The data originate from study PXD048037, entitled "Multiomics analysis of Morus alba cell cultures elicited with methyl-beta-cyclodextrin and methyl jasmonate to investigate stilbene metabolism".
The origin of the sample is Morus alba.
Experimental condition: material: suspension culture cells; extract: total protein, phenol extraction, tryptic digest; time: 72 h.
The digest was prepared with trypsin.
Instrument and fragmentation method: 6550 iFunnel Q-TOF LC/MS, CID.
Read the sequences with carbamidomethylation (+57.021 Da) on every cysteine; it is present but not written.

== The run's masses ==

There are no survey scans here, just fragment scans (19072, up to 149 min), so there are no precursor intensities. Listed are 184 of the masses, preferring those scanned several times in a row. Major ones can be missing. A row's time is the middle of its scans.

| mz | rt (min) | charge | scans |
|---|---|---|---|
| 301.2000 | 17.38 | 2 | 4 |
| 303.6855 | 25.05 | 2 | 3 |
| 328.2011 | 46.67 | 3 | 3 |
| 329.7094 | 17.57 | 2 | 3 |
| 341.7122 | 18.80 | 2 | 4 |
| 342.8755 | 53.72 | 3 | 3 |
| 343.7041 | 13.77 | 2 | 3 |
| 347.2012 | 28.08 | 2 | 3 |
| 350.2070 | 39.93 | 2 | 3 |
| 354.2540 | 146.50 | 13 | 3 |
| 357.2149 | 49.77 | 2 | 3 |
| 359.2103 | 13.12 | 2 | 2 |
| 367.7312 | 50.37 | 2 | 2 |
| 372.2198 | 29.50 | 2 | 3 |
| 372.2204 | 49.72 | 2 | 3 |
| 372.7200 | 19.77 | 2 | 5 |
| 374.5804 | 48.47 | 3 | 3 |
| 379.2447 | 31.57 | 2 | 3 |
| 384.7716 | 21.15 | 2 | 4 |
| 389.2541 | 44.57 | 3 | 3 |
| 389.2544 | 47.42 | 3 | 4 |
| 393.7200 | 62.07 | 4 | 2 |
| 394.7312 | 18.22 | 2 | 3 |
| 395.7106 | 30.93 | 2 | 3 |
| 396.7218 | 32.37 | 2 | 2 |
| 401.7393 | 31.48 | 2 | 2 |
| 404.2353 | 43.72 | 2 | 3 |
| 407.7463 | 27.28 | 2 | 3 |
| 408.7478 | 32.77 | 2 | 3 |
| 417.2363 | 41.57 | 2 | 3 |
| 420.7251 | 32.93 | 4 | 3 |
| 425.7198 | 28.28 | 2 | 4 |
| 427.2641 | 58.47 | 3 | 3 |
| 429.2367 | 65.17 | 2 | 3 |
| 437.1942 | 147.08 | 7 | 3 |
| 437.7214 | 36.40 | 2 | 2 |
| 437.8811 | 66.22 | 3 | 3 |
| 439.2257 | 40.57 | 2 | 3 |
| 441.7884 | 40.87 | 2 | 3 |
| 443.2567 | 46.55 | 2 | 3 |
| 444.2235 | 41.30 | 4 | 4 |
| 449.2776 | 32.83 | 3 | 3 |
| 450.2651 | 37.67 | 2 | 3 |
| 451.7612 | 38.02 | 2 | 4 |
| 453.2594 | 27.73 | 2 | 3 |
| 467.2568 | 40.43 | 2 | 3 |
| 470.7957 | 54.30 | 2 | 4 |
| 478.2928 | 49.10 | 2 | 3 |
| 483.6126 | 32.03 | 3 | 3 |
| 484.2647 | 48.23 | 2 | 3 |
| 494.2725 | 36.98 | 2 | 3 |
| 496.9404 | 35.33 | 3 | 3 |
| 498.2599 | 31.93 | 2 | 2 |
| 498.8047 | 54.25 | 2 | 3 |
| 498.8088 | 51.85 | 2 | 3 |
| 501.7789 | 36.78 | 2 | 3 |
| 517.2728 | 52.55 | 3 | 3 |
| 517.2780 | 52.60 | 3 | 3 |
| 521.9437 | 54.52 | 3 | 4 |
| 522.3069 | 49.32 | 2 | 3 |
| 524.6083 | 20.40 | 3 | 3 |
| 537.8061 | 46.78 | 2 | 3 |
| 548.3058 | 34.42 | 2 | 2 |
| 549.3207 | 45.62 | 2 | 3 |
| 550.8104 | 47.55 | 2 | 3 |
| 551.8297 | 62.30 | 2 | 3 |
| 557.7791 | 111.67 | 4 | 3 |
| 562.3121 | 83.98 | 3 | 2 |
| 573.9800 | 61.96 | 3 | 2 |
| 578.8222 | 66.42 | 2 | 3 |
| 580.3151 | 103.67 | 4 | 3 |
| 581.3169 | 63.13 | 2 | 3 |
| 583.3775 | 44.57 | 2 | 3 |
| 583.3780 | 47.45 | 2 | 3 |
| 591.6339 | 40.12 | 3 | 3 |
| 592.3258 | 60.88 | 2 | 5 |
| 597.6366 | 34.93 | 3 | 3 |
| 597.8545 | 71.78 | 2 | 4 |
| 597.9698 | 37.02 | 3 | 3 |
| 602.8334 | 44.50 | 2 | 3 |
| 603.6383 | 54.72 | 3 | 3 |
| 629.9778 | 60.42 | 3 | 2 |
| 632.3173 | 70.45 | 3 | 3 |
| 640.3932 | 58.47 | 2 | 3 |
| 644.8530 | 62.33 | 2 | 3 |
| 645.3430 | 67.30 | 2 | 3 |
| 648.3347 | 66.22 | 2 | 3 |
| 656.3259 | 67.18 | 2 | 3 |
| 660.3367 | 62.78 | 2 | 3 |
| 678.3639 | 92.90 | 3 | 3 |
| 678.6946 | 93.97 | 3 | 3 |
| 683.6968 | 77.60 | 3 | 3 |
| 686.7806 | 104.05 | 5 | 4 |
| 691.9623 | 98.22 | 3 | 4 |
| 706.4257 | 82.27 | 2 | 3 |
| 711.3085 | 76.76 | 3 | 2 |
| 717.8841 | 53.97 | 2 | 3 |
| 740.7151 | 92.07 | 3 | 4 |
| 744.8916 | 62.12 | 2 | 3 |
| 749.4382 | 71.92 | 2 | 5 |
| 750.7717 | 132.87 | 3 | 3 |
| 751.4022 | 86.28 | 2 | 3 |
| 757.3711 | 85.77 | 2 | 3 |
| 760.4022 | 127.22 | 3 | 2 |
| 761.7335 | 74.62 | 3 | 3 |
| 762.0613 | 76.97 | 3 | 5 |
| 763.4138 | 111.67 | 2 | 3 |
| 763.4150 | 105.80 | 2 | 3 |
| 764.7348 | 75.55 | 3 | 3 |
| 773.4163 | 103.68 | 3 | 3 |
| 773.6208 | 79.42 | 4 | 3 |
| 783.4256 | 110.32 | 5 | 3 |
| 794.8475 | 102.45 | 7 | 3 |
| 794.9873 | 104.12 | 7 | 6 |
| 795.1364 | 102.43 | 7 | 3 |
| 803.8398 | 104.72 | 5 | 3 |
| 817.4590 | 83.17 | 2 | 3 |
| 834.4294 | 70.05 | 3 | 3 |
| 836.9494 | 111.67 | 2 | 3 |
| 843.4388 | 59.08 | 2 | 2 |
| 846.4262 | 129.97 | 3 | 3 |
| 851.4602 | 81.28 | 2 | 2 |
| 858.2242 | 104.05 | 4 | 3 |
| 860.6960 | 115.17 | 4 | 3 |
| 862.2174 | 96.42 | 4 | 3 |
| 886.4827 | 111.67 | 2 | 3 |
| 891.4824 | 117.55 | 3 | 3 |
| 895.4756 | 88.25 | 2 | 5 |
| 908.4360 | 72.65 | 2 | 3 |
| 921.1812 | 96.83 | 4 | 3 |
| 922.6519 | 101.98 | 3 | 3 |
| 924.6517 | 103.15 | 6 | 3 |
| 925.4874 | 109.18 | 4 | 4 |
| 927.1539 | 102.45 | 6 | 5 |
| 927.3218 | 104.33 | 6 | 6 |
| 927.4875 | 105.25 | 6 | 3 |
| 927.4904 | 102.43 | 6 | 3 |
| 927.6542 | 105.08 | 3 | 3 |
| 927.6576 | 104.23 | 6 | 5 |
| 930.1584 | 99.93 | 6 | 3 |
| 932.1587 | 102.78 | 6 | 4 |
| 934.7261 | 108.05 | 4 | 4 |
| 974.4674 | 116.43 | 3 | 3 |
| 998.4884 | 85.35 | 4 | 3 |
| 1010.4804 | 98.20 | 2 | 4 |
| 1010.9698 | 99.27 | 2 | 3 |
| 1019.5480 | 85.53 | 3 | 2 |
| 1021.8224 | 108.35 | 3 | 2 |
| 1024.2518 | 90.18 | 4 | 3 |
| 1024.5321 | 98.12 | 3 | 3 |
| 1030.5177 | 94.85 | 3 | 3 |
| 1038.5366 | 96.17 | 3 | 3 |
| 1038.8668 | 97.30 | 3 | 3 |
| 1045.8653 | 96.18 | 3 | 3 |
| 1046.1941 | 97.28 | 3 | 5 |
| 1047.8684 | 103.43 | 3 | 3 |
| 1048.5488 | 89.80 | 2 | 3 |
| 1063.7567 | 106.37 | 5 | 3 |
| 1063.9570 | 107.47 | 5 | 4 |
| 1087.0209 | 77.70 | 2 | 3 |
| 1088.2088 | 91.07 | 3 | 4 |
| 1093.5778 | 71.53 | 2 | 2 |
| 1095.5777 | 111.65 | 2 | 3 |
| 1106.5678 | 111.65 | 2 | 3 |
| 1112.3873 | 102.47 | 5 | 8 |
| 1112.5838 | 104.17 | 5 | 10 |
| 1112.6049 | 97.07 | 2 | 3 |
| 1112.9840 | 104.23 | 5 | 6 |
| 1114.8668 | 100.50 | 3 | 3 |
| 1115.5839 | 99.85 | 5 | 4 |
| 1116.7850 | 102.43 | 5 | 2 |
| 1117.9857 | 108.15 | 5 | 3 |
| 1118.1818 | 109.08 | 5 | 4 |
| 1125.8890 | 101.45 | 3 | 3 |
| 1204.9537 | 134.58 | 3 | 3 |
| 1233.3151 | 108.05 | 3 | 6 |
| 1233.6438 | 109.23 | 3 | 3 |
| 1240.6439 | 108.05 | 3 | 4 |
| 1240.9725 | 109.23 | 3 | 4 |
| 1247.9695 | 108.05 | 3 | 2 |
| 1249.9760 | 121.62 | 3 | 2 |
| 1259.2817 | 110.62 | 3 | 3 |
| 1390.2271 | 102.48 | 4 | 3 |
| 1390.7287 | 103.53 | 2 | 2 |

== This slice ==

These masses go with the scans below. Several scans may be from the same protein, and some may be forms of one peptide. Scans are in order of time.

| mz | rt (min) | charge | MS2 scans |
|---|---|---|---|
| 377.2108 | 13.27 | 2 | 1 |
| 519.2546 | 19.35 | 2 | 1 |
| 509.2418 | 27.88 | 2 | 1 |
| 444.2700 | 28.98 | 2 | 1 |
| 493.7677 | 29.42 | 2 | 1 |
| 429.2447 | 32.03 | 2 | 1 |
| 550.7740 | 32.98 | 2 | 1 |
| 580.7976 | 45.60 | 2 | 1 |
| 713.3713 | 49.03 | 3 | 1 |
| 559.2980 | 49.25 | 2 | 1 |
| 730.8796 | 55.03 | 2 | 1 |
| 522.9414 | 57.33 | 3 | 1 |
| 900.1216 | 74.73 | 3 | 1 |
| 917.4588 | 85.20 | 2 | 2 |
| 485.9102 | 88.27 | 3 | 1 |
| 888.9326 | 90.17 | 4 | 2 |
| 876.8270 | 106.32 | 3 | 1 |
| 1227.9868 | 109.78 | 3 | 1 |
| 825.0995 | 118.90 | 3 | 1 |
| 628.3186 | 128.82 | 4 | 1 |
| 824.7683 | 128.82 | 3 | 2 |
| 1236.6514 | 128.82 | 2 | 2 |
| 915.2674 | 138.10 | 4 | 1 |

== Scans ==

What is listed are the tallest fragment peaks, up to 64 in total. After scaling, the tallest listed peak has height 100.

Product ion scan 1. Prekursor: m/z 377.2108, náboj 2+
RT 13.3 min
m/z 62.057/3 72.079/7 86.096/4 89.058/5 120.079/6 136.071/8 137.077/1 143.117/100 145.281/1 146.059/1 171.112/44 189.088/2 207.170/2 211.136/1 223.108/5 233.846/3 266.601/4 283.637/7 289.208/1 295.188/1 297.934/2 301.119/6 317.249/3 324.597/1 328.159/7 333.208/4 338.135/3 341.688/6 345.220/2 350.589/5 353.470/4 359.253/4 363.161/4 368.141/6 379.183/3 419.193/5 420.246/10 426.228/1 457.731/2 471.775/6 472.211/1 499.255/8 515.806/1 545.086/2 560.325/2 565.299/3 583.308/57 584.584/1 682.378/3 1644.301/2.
Ranking:
1. AVYSSVK 0.95
Source protein: Polyadenylate-binding protein RBP45 (L484_017833, W9QQ20, Morus notabilis)
Peak annotations: imm(V) at 72.079 | a2 at 143.117 | b2 at 171.112 | y3 at 333.208 | int(YSS) at 338.135 | y6²⁺ at 341.688 | y4 at 420.246 | y5-H2O at 565.299 | y5 at 583.308 | y6 at 682.378

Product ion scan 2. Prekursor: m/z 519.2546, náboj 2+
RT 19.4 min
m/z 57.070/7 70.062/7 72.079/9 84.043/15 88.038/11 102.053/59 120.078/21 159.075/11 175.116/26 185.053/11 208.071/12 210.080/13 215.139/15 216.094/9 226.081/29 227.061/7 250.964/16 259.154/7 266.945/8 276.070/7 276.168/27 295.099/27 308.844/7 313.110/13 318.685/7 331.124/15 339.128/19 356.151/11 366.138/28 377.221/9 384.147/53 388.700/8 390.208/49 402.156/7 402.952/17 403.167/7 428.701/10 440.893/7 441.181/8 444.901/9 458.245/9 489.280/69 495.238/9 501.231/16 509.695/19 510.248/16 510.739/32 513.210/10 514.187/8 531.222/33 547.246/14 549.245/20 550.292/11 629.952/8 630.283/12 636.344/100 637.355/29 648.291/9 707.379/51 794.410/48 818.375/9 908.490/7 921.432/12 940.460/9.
Ranking:
1. ENSAFVNTR 0.99
Source protein: SHSP domain-containing protein (L484_006034, W9QP55, Morus notabilis)
Peak annotations: imm(V) at 72.079 | imm(E-H2O) at 84.043 | a1 at 102.053 | imm(F) at 120.078 | int(SA) at 159.075 | y1 at 175.116 | a2 at 216.094 | b2-H2O at 226.081 | b2-NH3 at 227.061 | y2 at 276.168 | b3-H2O at 313.110 | b3 at 331.124 | b4-H2O at 384.147 | y7-H2O²⁺ at 388.700 | y3 at 390.208 | b4 at 402.156 | y4 at 489.280 | precursor-H2O²⁺ at 510.248 | precursor-NH3²⁺ at 510.739 | b5-H2O at 531.222 | b6-H2O at 630.283 | y5 at 636.344 | b6 at 648.291 | y6 at 707.379 | y7 at 794.410

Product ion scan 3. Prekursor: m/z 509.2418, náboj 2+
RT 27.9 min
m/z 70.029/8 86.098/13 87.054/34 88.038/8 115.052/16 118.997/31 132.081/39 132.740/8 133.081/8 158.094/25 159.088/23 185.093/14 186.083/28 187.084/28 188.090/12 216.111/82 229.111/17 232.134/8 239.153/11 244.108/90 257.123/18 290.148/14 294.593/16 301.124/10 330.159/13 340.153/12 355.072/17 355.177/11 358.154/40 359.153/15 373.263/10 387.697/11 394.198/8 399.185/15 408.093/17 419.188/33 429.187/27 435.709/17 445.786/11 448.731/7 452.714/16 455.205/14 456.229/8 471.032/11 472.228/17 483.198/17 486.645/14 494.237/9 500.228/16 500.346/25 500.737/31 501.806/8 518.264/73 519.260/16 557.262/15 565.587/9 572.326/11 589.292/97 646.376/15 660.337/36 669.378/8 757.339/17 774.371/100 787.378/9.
Ranking:
1. GWNAAVEDR 0.99
Source protein: Endochitinase 1 (L484_014360, W9RW85, Morus notabilis)
Peak annotations: imm(N) at 87.054 | y1-NH3 at 158.094 | a2 at 216.111 | b2 at 244.108 | y2 at 290.148 | a3 at 330.159 | b3 at 358.154 | y7²⁺ at 387.697 | y3 at 419.188 | b4 at 429.187 | y8-NH3²⁺ at 472.228 | b5-NH3 at 483.198 | b5 at 500.228 | precursor-NH3²⁺ at 500.737 | y4 at 518.264 | y5 at 589.292 | y6 at 660.337 | y7-NH3 at 757.339 | y7 at 774.371

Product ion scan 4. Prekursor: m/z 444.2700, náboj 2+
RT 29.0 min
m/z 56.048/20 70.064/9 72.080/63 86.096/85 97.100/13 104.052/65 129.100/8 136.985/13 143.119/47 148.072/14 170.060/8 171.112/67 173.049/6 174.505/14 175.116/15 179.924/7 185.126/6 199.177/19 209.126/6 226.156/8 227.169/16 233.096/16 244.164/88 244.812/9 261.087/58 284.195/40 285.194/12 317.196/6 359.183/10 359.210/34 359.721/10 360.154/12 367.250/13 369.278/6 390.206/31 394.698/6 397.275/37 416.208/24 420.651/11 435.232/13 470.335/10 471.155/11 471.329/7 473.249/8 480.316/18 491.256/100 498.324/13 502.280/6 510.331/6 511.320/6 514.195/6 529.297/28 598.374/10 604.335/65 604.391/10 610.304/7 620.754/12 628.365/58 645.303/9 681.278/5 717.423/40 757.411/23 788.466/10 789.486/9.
Ranking:
1. VAIITGASR 0.99
Source protein: fructose-bisphosphate aldolase (L484_022958, W9RFS1, Morus notabilis)
Peak annotations: imm(V) at 72.080 | imm(L/I) at 86.096 | a2 at 143.119 | b2 at 171.112 | y1 at 175.116 | int(AI) at 185.126 | b3 at 284.195 | y7²⁺ at 359.210 | y4 at 390.206 | b4 at 397.275 | y5-H2O at 473.249 | b5-H2O at 480.316 | y5 at 491.256 | b5 at 498.324 | y6 at 604.335 | y7 at 717.423 | y8 at 788.466
Probably mixed in: MEVIGDPK (2+), giving y2 at 244.164 | b2 at 261.087 | b3 at 360.154 | y4 at 416.208 | y5 at 529.297 | y6 at 628.365

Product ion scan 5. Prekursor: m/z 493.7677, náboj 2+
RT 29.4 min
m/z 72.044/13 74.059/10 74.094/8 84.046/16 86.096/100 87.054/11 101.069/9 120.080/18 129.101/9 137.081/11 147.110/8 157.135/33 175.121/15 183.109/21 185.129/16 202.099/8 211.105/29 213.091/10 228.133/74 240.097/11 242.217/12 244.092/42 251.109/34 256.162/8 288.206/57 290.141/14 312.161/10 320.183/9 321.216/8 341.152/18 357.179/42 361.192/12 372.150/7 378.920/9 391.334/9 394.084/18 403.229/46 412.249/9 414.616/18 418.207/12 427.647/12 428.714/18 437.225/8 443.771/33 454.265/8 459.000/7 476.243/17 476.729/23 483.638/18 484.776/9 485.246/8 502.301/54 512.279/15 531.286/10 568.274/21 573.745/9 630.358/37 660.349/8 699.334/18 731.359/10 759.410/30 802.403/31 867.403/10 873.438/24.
Ranking:
1. LNEQVDLR 0.99
Source protein: Altered inheritance of mitochondria protein 32 (L484_020571, W9SPZ8, Morus notabilis)
Peak annotations: imm(E-H2O) at 84.046 | imm(L/I) at 86.096 | y1 at 175.121 | b2-NH3 at 211.105 | b2 at 228.133 | int(NE) at 244.092 | y2 at 288.206 | b3 at 357.179 | y3 at 403.229 | y7-NH3²⁺ at 428.714 | y7²⁺ at 437.225 | precursor-NH3²⁺ at 485.246 | y4 at 502.301 | y5 at 630.358 | b6 at 699.334 | y6 at 759.410 | y7 at 873.438

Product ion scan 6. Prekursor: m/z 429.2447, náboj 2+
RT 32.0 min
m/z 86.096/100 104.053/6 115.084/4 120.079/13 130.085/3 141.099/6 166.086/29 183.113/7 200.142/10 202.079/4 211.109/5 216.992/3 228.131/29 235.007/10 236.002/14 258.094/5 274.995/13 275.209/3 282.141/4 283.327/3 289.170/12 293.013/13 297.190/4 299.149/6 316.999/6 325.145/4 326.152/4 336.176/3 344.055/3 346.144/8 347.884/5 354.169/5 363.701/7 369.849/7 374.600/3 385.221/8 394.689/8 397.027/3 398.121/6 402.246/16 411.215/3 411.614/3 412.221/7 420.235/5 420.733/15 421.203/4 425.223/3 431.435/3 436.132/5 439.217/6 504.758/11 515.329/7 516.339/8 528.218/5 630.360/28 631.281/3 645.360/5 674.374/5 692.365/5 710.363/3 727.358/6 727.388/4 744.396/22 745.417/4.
Ranking:
1. INDLLNR 0.90
2. LNDLLNR 0.05
Mass alone cannot separate the I and L versions.
Source protein: Periplasmic beta-glucosidase (L484_014729, W9QEU9, Morus notabilis)
Peak annotations (top candidate): imm(L/I) at 86.096 | a2 at 200.142 | b2-NH3 at 211.109 | b2 at 228.131 | b3-H2O at 325.145 | y6-H2O²⁺ at 363.701 | y3-NH3 at 385.221 | y3 at 402.246 | precursor-H2O²⁺ at 420.235 | precursor-NH3²⁺ at 420.733 | b4-NH3 at 439.217 | y4 at 515.329 | y5 at 630.360 | y6 at 744.396

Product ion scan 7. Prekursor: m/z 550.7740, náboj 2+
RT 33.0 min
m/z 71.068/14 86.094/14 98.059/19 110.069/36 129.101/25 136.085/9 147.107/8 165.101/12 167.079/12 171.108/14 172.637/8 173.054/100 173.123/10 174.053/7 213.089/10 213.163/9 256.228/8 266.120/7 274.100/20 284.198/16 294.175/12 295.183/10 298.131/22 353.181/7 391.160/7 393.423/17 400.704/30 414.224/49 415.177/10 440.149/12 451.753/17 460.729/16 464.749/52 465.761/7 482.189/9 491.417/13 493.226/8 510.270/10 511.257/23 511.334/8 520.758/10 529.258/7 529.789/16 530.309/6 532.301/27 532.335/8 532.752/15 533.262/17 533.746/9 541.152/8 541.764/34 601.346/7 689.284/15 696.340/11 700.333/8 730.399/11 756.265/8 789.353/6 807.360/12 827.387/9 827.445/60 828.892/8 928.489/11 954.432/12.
Ranking:
1. (+43.01)-ETPEAHVFK 0.85
Source protein: SHSP domain-containing protein (L484_006034, W9QP55, Morus notabilis)
Peak annotations: imm(H) at 110.069 | y1-H2O at 129.101 | b1 at 173.054 | b2 at 274.100 | y7²⁺ at 414.224 | y8²⁺ at 464.749 | b4-H2O at 482.189 | y4 at 530.309 | precursor-H2O²⁺ at 541.764 | y5 at 601.346 | b7-H2O at 789.353 | b7 at 807.360 | y7 at 827.445 | y8 at 928.489 | b8 at 954.432

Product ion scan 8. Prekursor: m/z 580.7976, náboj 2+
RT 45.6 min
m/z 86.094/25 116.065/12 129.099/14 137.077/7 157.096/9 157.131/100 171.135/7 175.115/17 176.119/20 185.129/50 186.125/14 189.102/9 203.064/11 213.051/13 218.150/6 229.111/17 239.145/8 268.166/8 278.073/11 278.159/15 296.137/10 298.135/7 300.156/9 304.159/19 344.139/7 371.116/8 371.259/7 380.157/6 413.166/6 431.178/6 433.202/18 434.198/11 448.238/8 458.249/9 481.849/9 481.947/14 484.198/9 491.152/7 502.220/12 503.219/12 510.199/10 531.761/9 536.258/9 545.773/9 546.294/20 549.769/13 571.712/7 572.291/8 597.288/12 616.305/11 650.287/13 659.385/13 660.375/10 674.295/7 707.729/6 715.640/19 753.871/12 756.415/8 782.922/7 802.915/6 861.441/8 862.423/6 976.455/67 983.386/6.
Ranking:
1. AIDDSILEER 0.99
Source protein: adenylate kinase (L484_002680, W9RSI3, Morus notabilis)
Peak annotations: imm(L/I) at 86.094 | a2 at 157.131 | b2 at 185.129 | b3 at 300.156 | y2 at 304.159 | int(IDDS) at 431.178 | y3 at 433.202 | b5-H2O at 484.198 | b5 at 502.220 | y4 at 546.294 | precursor-NH3²⁺ at 572.291 | b6-H2O at 597.288 | y7 at 861.441 | y8 at 976.455

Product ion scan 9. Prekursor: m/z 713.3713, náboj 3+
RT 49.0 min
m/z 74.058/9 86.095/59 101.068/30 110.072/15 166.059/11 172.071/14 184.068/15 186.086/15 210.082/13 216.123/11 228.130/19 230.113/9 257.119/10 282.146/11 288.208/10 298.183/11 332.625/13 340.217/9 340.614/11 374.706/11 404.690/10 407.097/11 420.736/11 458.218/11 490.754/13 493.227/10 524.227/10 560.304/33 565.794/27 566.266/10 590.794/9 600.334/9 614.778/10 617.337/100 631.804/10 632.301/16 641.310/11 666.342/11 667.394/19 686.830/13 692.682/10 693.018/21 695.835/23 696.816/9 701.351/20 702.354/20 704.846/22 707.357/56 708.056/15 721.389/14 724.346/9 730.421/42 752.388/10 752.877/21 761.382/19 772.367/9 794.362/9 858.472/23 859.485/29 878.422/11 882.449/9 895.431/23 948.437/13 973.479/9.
Ranking:
1. ANAEHALSTLNGTQLGGQSIR 0.99
Source protein: Polyadenylate-binding protein RBP45 (L484_017833, W9QQ20, Morus notabilis)
Peak annotations: imm(L/I) at 86.095 | imm(H) at 110.072 | int(NG) at 172.071 | b2 at 186.086 | int(TQ) at 230.113 | y2 at 288.208 | y8-H2O²⁺ at 420.736 | y5 at 560.304 | y11²⁺ at 565.794 | y6 at 617.337 | b13-H2O²⁺ at 631.804 | b13-NH3²⁺ at 632.301 | b14-H2O²⁺ at 695.835 | b14²⁺ at 704.846 | b7 at 707.357 | y7 at 730.421 | b15-H2O²⁺ at 752.388 | b15-NH3²⁺ at 752.877 | b15²⁺ at 761.382 | y8 at 858.472 | b18²⁺ at 882.449 | b9 at 895.431 | b20-H2O²⁺ at 973.479

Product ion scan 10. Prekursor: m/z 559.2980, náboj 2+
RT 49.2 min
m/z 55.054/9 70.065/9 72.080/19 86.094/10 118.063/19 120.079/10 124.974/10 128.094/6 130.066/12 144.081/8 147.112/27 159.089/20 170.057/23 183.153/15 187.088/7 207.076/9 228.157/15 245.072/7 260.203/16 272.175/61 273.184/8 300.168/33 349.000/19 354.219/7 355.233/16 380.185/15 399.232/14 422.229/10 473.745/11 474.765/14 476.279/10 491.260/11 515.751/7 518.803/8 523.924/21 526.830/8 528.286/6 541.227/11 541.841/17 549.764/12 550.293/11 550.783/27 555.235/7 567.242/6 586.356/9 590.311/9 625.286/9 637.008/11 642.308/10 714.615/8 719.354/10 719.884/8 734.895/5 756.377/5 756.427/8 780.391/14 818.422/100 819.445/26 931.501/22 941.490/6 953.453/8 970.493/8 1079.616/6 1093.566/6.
Ranking:
1. WLVENTDIK 0.99
Source protein: Kynurenine formamidase (L484_027457, W9S644, Morus notabilis)
Peak annotations: imm(V) at 72.080 | imm(L/I) at 86.094 | y1 at 147.112 | imm(W) at 159.089 | a2 at 272.175 | b2 at 300.168 | b3 at 399.232 | b4 at 528.286 | precursor-H2O²⁺ at 550.293 | precursor-NH3²⁺ at 550.783 | y5 at 590.311 | y6 at 719.354 | y7 at 818.422 | y8 at 931.501

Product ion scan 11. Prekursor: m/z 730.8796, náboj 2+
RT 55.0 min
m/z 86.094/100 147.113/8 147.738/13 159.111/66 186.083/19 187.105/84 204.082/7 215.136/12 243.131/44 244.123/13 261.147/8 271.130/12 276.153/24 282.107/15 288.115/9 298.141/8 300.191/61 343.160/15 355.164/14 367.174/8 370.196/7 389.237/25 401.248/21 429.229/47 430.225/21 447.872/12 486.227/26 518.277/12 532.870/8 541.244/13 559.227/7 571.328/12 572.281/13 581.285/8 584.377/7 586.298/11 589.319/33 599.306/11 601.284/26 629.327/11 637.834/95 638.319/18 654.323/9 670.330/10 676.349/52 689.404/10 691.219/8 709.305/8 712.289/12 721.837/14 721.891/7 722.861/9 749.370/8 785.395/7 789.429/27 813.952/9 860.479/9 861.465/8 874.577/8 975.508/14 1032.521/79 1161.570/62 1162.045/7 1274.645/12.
Ranking: no confident match

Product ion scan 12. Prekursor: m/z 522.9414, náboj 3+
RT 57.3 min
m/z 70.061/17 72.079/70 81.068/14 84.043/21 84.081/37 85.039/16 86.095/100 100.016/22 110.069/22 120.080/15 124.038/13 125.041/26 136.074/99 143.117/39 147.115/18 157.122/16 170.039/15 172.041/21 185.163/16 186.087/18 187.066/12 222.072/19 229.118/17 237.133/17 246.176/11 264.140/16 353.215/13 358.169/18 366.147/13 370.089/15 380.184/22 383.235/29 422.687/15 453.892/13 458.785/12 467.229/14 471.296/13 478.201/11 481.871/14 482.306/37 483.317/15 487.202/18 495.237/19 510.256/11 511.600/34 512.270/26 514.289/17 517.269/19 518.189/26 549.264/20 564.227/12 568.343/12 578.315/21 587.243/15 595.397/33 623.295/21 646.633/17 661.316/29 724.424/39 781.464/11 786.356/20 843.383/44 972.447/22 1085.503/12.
Ranking:
1. (-17.03)-QVFHQYGELVHVK 0.99
Source protein: a variant or close relative of Polyadenylate-binding protein RBP45 (L484_017833, W9QQ20, Morus notabilis)
Peak annotations: imm(V) at 72.079 | a1 at 84.043 | imm(K-NH3) at 84.081 | imm(L/I) at 86.095 | imm(H) at 110.069 | imm(F) at 120.080 | imm(Y) at 136.074 | y1 at 147.115 | int(VH) at 237.133 | y3 at 383.235 | b4-NH3 at 478.201 | y4 at 482.306 | b4 at 495.237 | precursor-NH3³⁺ at 517.269 | y5 at 595.397 | b5 at 623.295 | b11²⁺ at 661.316 | y6 at 724.424 | y7 at 781.464 | b6 at 786.356 | b7 at 843.383 | b9 at 1085.503

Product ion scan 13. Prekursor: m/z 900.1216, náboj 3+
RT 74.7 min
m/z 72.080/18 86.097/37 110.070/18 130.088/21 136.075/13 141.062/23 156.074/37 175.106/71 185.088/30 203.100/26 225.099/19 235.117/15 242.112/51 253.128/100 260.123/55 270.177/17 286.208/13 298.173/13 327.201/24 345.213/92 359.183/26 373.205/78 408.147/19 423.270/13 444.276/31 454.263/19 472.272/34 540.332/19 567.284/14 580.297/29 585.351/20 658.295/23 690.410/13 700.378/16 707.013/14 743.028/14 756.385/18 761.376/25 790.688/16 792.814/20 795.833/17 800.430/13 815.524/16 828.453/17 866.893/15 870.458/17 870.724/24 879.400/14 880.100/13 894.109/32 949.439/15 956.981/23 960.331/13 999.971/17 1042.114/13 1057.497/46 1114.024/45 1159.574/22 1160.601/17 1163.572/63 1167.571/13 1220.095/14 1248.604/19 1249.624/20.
Ranking: none found

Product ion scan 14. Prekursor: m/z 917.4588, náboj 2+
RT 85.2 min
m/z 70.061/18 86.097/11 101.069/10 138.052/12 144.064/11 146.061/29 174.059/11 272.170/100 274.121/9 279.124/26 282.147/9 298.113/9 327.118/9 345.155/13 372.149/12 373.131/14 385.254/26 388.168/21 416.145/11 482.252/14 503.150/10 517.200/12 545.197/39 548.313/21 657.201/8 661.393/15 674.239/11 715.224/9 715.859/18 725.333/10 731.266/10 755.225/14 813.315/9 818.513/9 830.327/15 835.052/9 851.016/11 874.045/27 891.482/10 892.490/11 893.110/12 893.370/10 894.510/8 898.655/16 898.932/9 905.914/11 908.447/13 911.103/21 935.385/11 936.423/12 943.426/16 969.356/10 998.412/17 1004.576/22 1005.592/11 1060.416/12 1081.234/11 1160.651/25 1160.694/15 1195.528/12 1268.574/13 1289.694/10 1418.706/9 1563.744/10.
Ranking:
1. (+42.01)-MQNEEGVITELYIPR 0.99
Source protein: 40S ribosomal protein S21 (L484_023537, W9R6P8, Morus notabilis)
Peak annotations: imm(L/I) at 86.097 | imm(Q) at 101.069 | a1 at 146.061 | b1 at 174.059 | y2 at 272.170 | a2 at 274.121 | int(QNE) at 372.149 | int(NEE) at 373.131 | y3 at 385.254 | a3 at 388.168 | a4 at 517.200 | b4 at 545.197 | y4 at 548.313 | b5-NH3 at 657.201 | y5 at 661.393 | b5 at 674.239 | b6 at 731.266 | b7-NH3 at 813.315 | b7 at 830.327 | y7 at 891.482 | precursor-H2O²⁺ at 908.447 | b8 at 943.426 | y8 at 1004.576 | y10 at 1160.651 | b11-H2O at 1268.574 | y11 at 1289.694

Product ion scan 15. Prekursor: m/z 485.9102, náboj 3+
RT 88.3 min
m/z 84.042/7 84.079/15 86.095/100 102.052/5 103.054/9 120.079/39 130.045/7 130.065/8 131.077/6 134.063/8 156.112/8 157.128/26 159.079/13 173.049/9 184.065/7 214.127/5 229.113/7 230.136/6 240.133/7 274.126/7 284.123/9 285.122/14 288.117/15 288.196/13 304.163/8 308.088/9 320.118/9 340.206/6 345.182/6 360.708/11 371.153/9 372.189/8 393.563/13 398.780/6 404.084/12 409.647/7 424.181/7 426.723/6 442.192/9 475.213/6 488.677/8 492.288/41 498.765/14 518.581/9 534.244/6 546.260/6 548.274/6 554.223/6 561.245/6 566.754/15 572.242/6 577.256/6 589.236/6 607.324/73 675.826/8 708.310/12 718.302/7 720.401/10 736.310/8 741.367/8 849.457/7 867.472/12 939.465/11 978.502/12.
Ranking:
1. DSVSAEFLDGFLR 0.90
Source protein: SHSP domain-containing protein (L484_020098, W9RLQ2, Morus notabilis)
Peak annotations: imm(L/I) at 86.095 | imm(F) at 120.079 | b3-H2O at 284.123 | int(SAE) at 288.117 | y5²⁺ at 304.163 | y6²⁺ at 360.708 | b4-H2O at 371.153 | b5-H2O at 442.192 | y4 at 492.288 | y8²⁺ at 498.765 | b6 at 589.236 | y5 at 607.324 | b7-H2O at 718.302 | y6 at 720.401 | b7 at 736.310 | y7-H2O at 849.457 | y7 at 867.472 | y8-H2O at 978.502

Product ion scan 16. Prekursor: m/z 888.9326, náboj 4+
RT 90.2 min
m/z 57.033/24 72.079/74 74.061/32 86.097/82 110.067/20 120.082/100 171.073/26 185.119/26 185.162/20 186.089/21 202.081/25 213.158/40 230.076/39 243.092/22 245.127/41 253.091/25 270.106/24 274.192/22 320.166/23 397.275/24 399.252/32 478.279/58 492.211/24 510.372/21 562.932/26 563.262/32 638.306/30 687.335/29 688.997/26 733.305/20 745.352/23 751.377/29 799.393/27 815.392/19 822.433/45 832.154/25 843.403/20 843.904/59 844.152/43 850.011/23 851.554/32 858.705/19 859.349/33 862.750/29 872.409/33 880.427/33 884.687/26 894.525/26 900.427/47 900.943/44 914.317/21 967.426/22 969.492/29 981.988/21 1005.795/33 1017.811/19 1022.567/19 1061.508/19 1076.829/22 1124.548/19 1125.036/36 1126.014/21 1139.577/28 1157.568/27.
Ranking:
1. DHASVQINVGHLDENGIYTGQFSTFALCGFVR 0.90
Source protein: 40S ribosomal protein S21 (L484_023537, W9R6P8, Morus notabilis)
Peak annotations: imm(V) at 72.079 | imm(T) at 74.061 | imm(L/I) at 86.097 | imm(F) at 120.082 | int(GQ) at 186.089 | b2 at 253.091 | y2 at 274.192 | y4 at 478.279 | b5-H2O at 492.211 | b16³⁺ at 562.932 | b16³⁺ 13C at 563.262 | y5 at 638.306 | y13²⁺ at 745.352 | b7 at 751.377 | b22³⁺ at 799.393 | b15²⁺ at 815.392 | y7 at 822.433 | b16²⁺ at 843.904 | precursor-NH3⁴⁺ at 884.687 | b17²⁺ at 900.427 | y8 at 969.492 | b18²⁺ at 981.988 | b21²⁺ at 1125.036 | y10-H2O at 1139.577 | y10 at 1157.568

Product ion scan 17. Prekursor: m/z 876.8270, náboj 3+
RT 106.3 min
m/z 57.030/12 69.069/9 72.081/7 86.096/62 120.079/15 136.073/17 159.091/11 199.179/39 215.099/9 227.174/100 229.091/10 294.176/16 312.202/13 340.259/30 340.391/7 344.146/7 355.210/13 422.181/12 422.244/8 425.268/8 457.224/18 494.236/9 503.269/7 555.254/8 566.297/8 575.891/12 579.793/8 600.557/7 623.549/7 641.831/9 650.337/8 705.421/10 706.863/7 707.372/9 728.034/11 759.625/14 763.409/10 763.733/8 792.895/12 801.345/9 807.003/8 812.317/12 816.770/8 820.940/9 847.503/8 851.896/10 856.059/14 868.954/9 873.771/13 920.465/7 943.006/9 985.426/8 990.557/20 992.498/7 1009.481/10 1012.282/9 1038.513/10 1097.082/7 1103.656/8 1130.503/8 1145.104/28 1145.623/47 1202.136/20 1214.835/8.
Ranking:
1. LIIPIESSHLTASYLGDLGLLQFK 0.90
Source protein: V-type proton ATPase subunit a (L484_026914, W9R0X8, Morus notabilis)
Peak annotations: imm(L/I) at 86.096 | imm(F) at 120.079 | imm(Y) at 136.073 | a2 at 199.179 | b2 at 227.174 | y2 at 294.176 | b3 at 340.259 | y3 at 422.244 | y6 at 705.421 | b14²⁺ at 763.409 | y21³⁺ at 763.733 | b9 at 990.557 | b10 at 1103.656 | y21²⁺ at 1145.104

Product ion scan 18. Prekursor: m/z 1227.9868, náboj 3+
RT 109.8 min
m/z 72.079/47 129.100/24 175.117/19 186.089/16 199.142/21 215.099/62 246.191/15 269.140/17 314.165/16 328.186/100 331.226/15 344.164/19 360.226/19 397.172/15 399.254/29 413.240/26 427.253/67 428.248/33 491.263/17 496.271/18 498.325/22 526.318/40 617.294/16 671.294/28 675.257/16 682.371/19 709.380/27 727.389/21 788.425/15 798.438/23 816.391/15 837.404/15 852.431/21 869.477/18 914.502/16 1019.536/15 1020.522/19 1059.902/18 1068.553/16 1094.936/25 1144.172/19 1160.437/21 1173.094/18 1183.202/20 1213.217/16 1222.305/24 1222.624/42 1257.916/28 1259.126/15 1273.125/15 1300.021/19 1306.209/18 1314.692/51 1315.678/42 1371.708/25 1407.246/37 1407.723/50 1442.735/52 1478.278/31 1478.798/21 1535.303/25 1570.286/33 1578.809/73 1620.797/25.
Ranking:
1. IDVVVSNAAANPSVDSILETQDSVLDKLWEINVK 0.90
Source protein: Dehydrogenase/reductase SDR family member 4 (L484_013612, W9QX41, Morus notabilis)
Peak annotations: imm(V) at 72.079 | int(VV) at 199.142 | b3 at 328.186 | y3 at 360.226 | int(DVVV) at 413.240 | b4 at 427.253 | a5 at 498.325 | b5 at 526.318 | b7-H2O at 709.380 | b7 at 727.389 | y6 at 788.425 | b8 at 798.438 | b9-NH3 at 852.431 | b9 at 869.477 | y20²⁺ at 1173.094 | precursor-NH3³⁺ at 1222.305 | y23²⁺ at 1314.692 | y24²⁺ at 1371.708 | y25²⁺ at 1407.246 | y26²⁺ at 1442.735 | y27²⁺ at 1478.278 | y28²⁺ at 1535.303 | y29-NH3²⁺ at 1570.286 | y29²⁺ at 1578.809

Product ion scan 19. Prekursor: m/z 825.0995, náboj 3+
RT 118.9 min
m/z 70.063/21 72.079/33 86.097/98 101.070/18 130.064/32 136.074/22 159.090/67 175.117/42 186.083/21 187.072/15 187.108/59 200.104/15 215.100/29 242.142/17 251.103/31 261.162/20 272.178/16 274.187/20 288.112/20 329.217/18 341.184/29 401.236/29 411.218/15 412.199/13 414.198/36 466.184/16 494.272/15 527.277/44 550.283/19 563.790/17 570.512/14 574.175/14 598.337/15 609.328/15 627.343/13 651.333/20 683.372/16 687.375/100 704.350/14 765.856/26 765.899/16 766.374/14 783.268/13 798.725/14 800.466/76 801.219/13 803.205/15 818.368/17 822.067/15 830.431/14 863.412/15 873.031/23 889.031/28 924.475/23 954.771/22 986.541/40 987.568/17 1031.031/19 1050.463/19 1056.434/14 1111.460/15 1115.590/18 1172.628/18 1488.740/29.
Ranking:
1. DVAQLVGFLATDAGEWIN(+0.98)GQIVR 0.80
2. DVAQLVGFLATDAGEWINGQ(+0.98)IVR 0.15
The peaks do not settle the modification site.
Source protein: fructose-bisphosphate aldolase (L484_022958, W9RFS1, Morus notabilis)
Peak annotations (top candidate): imm(V) at 72.079 | imm(L/I) at 86.097 | imm(Q) at 101.070 | imm(W) at 159.090 | y1 at 175.117 | int(DA) at 187.072 | a2 at 187.108 | int(AQ) at 200.104 | b2 at 215.100 | y2 at 274.187 | b4 at 414.198 | b5 at 527.277 | b6-NH3 at 609.328 | b7 at 683.372 | y6 at 687.375 | y7 at 800.466 | b8 at 830.431 | y17²⁺ at 924.475 | y8 at 986.541 | b11 at 1115.590 | y10 at 1172.628

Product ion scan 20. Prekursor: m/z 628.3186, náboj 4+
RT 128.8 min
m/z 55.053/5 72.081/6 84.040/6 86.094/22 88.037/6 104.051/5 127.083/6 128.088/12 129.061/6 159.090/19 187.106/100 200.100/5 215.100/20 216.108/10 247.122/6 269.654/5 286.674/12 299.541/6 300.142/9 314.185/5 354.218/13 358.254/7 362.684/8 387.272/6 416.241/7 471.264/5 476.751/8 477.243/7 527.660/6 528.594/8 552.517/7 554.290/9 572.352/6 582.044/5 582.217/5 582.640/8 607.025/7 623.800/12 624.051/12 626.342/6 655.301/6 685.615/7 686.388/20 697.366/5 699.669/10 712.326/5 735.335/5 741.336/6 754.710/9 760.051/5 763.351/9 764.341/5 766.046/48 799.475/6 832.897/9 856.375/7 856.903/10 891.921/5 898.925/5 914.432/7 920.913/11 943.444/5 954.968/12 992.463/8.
Ranking:
1. DVAQLVGFLATDAGEWINGQIVR and a potassium ion in place of a proton (+37.956 Da), position not fixed by the fragments 0.40
Source protein: fructose-bisphosphate aldolase (L484_022958, W9RFS1, Morus notabilis), if the peptide is right
Peak annotations: imm(V) at 72.081 | imm(L/I) at 86.094 | a1 at 88.037 | imm(W) at 159.090 | a2 at 187.106 | b2 at 215.100 | y5²⁺ at 286.674 | y3 at 387.272 | y5 at 572.352 | precursor-H2O⁴⁺ at 623.800 | precursor-NH3⁴⁺ at 624.051 | b6 at 626.342 | y6 at 686.388 | y7 at 799.475 | y16²⁺ at 914.432 | y18²⁺ at 992.463

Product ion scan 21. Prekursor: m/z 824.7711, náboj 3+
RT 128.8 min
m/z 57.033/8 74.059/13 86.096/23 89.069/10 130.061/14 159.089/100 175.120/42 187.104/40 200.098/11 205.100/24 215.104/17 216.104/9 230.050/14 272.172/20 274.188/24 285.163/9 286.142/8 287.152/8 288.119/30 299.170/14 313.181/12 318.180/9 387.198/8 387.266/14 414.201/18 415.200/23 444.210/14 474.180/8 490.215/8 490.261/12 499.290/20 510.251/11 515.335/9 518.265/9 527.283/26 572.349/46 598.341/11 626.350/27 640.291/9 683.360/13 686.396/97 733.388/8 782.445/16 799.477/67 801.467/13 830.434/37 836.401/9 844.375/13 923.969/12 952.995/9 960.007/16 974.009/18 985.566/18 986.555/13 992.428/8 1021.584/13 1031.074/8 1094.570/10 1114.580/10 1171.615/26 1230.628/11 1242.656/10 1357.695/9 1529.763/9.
Ranking:
1. DVAQLVGFLATDAGEWINGQIVR 0.99
Source protein: fructose-bisphosphate aldolase (L484_022958, W9RFS1, Morus notabilis)
Peak annotations: imm(T) at 74.059 | imm(L/I) at 86.096 | y1 at 175.120 | b2 at 215.104 | y2 at 274.188 | b3 at 286.142 | int(ATD) at 288.119 | int(VAQ) at 299.170 | int(GFL) at 318.180 | y3 at 387.266 | b4 at 414.201 | a5 at 499.290 | b5-NH3 at 510.251 | y4 at 515.335 | b5 at 527.283 | y5 at 572.349 | b6 at 626.350 | b7 at 683.360 | y6 at 686.396 | y7-NH3 at 782.445 | y7 at 799.477 | b8 at 830.434 | y17²⁺ at 923.969 | y8 at 985.566 | y9 at 1114.580 | y10 at 1171.615 | b12 at 1230.628 | y11 at 1242.656 | y12 at 1357.695 | y14 at 1529.763

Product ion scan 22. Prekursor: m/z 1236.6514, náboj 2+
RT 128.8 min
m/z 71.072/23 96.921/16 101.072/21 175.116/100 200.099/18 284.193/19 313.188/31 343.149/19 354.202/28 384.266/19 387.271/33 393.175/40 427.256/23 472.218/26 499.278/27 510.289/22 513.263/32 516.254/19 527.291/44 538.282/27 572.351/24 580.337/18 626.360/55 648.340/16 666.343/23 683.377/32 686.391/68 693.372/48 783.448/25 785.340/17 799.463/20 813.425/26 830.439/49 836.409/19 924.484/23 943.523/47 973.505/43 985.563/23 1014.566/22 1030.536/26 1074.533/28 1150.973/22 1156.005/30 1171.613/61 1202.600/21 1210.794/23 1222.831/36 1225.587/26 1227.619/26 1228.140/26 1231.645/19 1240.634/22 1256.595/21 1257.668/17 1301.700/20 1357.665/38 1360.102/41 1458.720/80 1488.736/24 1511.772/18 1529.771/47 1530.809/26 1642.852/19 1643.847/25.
Same neutral mass as scan 21, in a different charge state and at about the same time. The peaks in common include that scan's y1, y3, y5, y6, y7, y8, y10 and y14.
Ranking:
1. DVAQLVGFLATDAGEWINGQIVR 0.99
Source protein: fructose-bisphosphate aldolase (L484_022958, W9RFS1, Morus notabilis)
Peak annotations: imm(Q) at 101.072 | y1 at 175.116 | int(AQL) at 313.188 | y3 at 387.271 | b5 at 527.291 | y5 at 572.351 | b6 at 626.360 | b7-NH3 at 666.343 | b7 at 683.377 | y6 at 686.391 | y7 at 799.463 | b8-NH3 at 813.425 | b8 at 830.439 | b9 at 943.523 | y18²⁺ at 973.505 | y8 at 985.563 | b10 at 1014.566 | y10 at 1171.613 | precursor-H2O²⁺ at 1227.619 | precursor-NH3²⁺ at 1228.140 | y12 at 1357.665 | y13 at 1458.720 | y14-H2O at 1511.772 | y14 at 1529.771 | y15 at 1642.852 | y15 13C at 1643.847

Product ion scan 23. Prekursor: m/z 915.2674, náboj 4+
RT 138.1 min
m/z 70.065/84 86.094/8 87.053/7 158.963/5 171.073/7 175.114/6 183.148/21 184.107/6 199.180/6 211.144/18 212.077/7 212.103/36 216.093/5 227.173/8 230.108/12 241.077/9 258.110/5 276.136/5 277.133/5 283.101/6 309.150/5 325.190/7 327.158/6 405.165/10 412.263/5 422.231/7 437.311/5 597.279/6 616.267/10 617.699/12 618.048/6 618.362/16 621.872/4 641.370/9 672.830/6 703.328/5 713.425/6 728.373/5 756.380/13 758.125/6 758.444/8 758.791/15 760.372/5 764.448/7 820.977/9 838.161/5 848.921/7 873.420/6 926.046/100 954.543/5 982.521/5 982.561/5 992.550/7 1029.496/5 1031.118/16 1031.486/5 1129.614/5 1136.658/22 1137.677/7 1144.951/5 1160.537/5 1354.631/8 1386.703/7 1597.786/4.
Ranking:
1. LLPLMDWLFQEPNPIPLNTALAQLGVVRPVFR 0.90
Source protein: 4-hydroxy-tetrahydrodipicolinate synthase (L484_022449, W9QS36, Morus notabilis)
Peak annotations: imm(P) at 70.065 | imm(L/I) at 86.094 | imm(N) at 87.053 | y1 at 175.114 | int(LP-CO) at 183.148 | int(PN-CO) at 184.107 | a2 at 199.180 | int(LP) at 211.144 | int(PN) at 212.103 | b2 at 227.173 | int(GVVR) at 412.263 | b4 at 437.311 | y17³⁺ at 617.699 | y13²⁺ at 713.425 | y21³⁺ at 758.125 | y15²⁺ at 820.977 | y17²⁺ at 926.046 | a8 at 954.543 | b8 at 982.561 | y26³⁺ at 992.550 | y19²⁺ at 1031.118 | b9 at 1129.614 | y21²⁺ at 1136.658 | b11 at 1386.703 | b13 at 1597.786

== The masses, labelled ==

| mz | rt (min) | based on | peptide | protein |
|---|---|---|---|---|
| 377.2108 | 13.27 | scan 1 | AVYSSVK | Polyadenylate-binding protein RBP45 (W9QQ20) |
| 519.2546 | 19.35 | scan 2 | ENSAFVNTR | SHSP domain-containing protein (W9QP55) |
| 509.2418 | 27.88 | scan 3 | GWNAAVEDR | Endochitinase 1 (W9RW85) |
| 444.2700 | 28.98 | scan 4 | VAIITGASR | fructose-bisphosphate aldolase (W9RFS1) |
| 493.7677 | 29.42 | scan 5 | LNEQVDLR | Altered inheritance of mitochondria protein 32 (W9SPZ8) |
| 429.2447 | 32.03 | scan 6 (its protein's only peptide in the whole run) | INDLLNR | Periplasmic beta-glucosidase (W9QEU9) (rests on one peptide) |
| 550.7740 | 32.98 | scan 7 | (+43.01)-ETPEAHVFK | SHSP domain-containing protein (W9QP55) |
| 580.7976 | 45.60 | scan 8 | AIDDSILEER | adenylate kinase (W9RSI3) |
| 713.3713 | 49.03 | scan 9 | ANAEHALSTLNGTQLGGQSIR | Polyadenylate-binding protein RBP45 (W9QQ20) |
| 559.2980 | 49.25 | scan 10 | WLVENTDIK | Kynurenine formamidase (W9S644) |
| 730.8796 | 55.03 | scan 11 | not assigned | - |
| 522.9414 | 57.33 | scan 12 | (-17.03)-QVFHQYGELVHVK | a variant or close relative of Polyadenylate-binding protein RBP45 (W9QQ20) |
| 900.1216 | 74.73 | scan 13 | not assigned | - |
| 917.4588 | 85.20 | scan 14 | (+42.01)-MQNEEGVITELYIPR | 40S ribosomal protein S21 (W9R6P8) |
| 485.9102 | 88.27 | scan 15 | DSVSAEFLDGFLR | SHSP domain-containing protein (W9RLQ2) |
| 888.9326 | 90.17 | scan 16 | DHASVQINVGHLDENGIYTGQFSTFALCGFVR | 40S ribosomal protein S21 (W9R6P8) |
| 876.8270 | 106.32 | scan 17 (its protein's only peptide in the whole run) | LIIPIESSHLTASYLGDLGLLQFK | V-type proton ATPase subunit a (W9R0X8) (rests on one peptide) |
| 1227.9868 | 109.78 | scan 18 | IDVVVSNAAANPSVDSILETQDSVLDKLWEINVK | Dehydrogenase/reductase SDR family member 4 (W9QX41) |
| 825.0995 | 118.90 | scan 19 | DVAQLVGFLATDAGEWIN(+0.98)GQIVR (site uncertain) | fructose-bisphosphate aldolase (W9RFS1) |
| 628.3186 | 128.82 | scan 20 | DVAQLVGFLATDAGEWINGQIVR with a potassium ion in place of a proton (+37.956 Da) (unlocalised) (only a guess) | fructose-bisphosphate aldolase (W9RFS1), if the peptide is right |
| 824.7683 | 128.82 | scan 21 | DVAQLVGFLATDAGEWINGQIVR | fructose-bisphosphate aldolase (W9RFS1) |
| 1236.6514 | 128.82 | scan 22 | DVAQLVGFLATDAGEWINGQIVR | fructose-bisphosphate aldolase (W9RFS1) |
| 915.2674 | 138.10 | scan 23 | LLPLMDWLFQEPNPIPLNTALAQLGVVRPVFR | 4-hydroxy-tetrahydrodipicolinate synthase (W9QS36) |

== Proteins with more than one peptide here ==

- Scans 1, 9 and 12: 3 peptides of Polyadenylate-binding protein RBP45 (L484_017833, W9QQ20, Morus notabilis) or of its close relatives.
- Scans 2 and 7: 2 peptides of SHSP domain-containing protein (L484_006034, W9QP55, Morus notabilis). These scans cover residues 49-57 and 62-70 of its 164 residues.
- Scans 4, 19, 21 and 22: 2 peptides of fructose-bisphosphate aldolase (L484_022958, W9RFS1, Morus notabilis). These scans cover residues 12-20 and 224-246 of its 595 residues. Scan 20 may belong here too.
- Scans 14 and 16: 2 peptides of 40S ribosomal protein S21 (L484_023537, W9R6P8, Morus notabilis). These scans cover residues 1-15 and 28-59 of its 82 residues.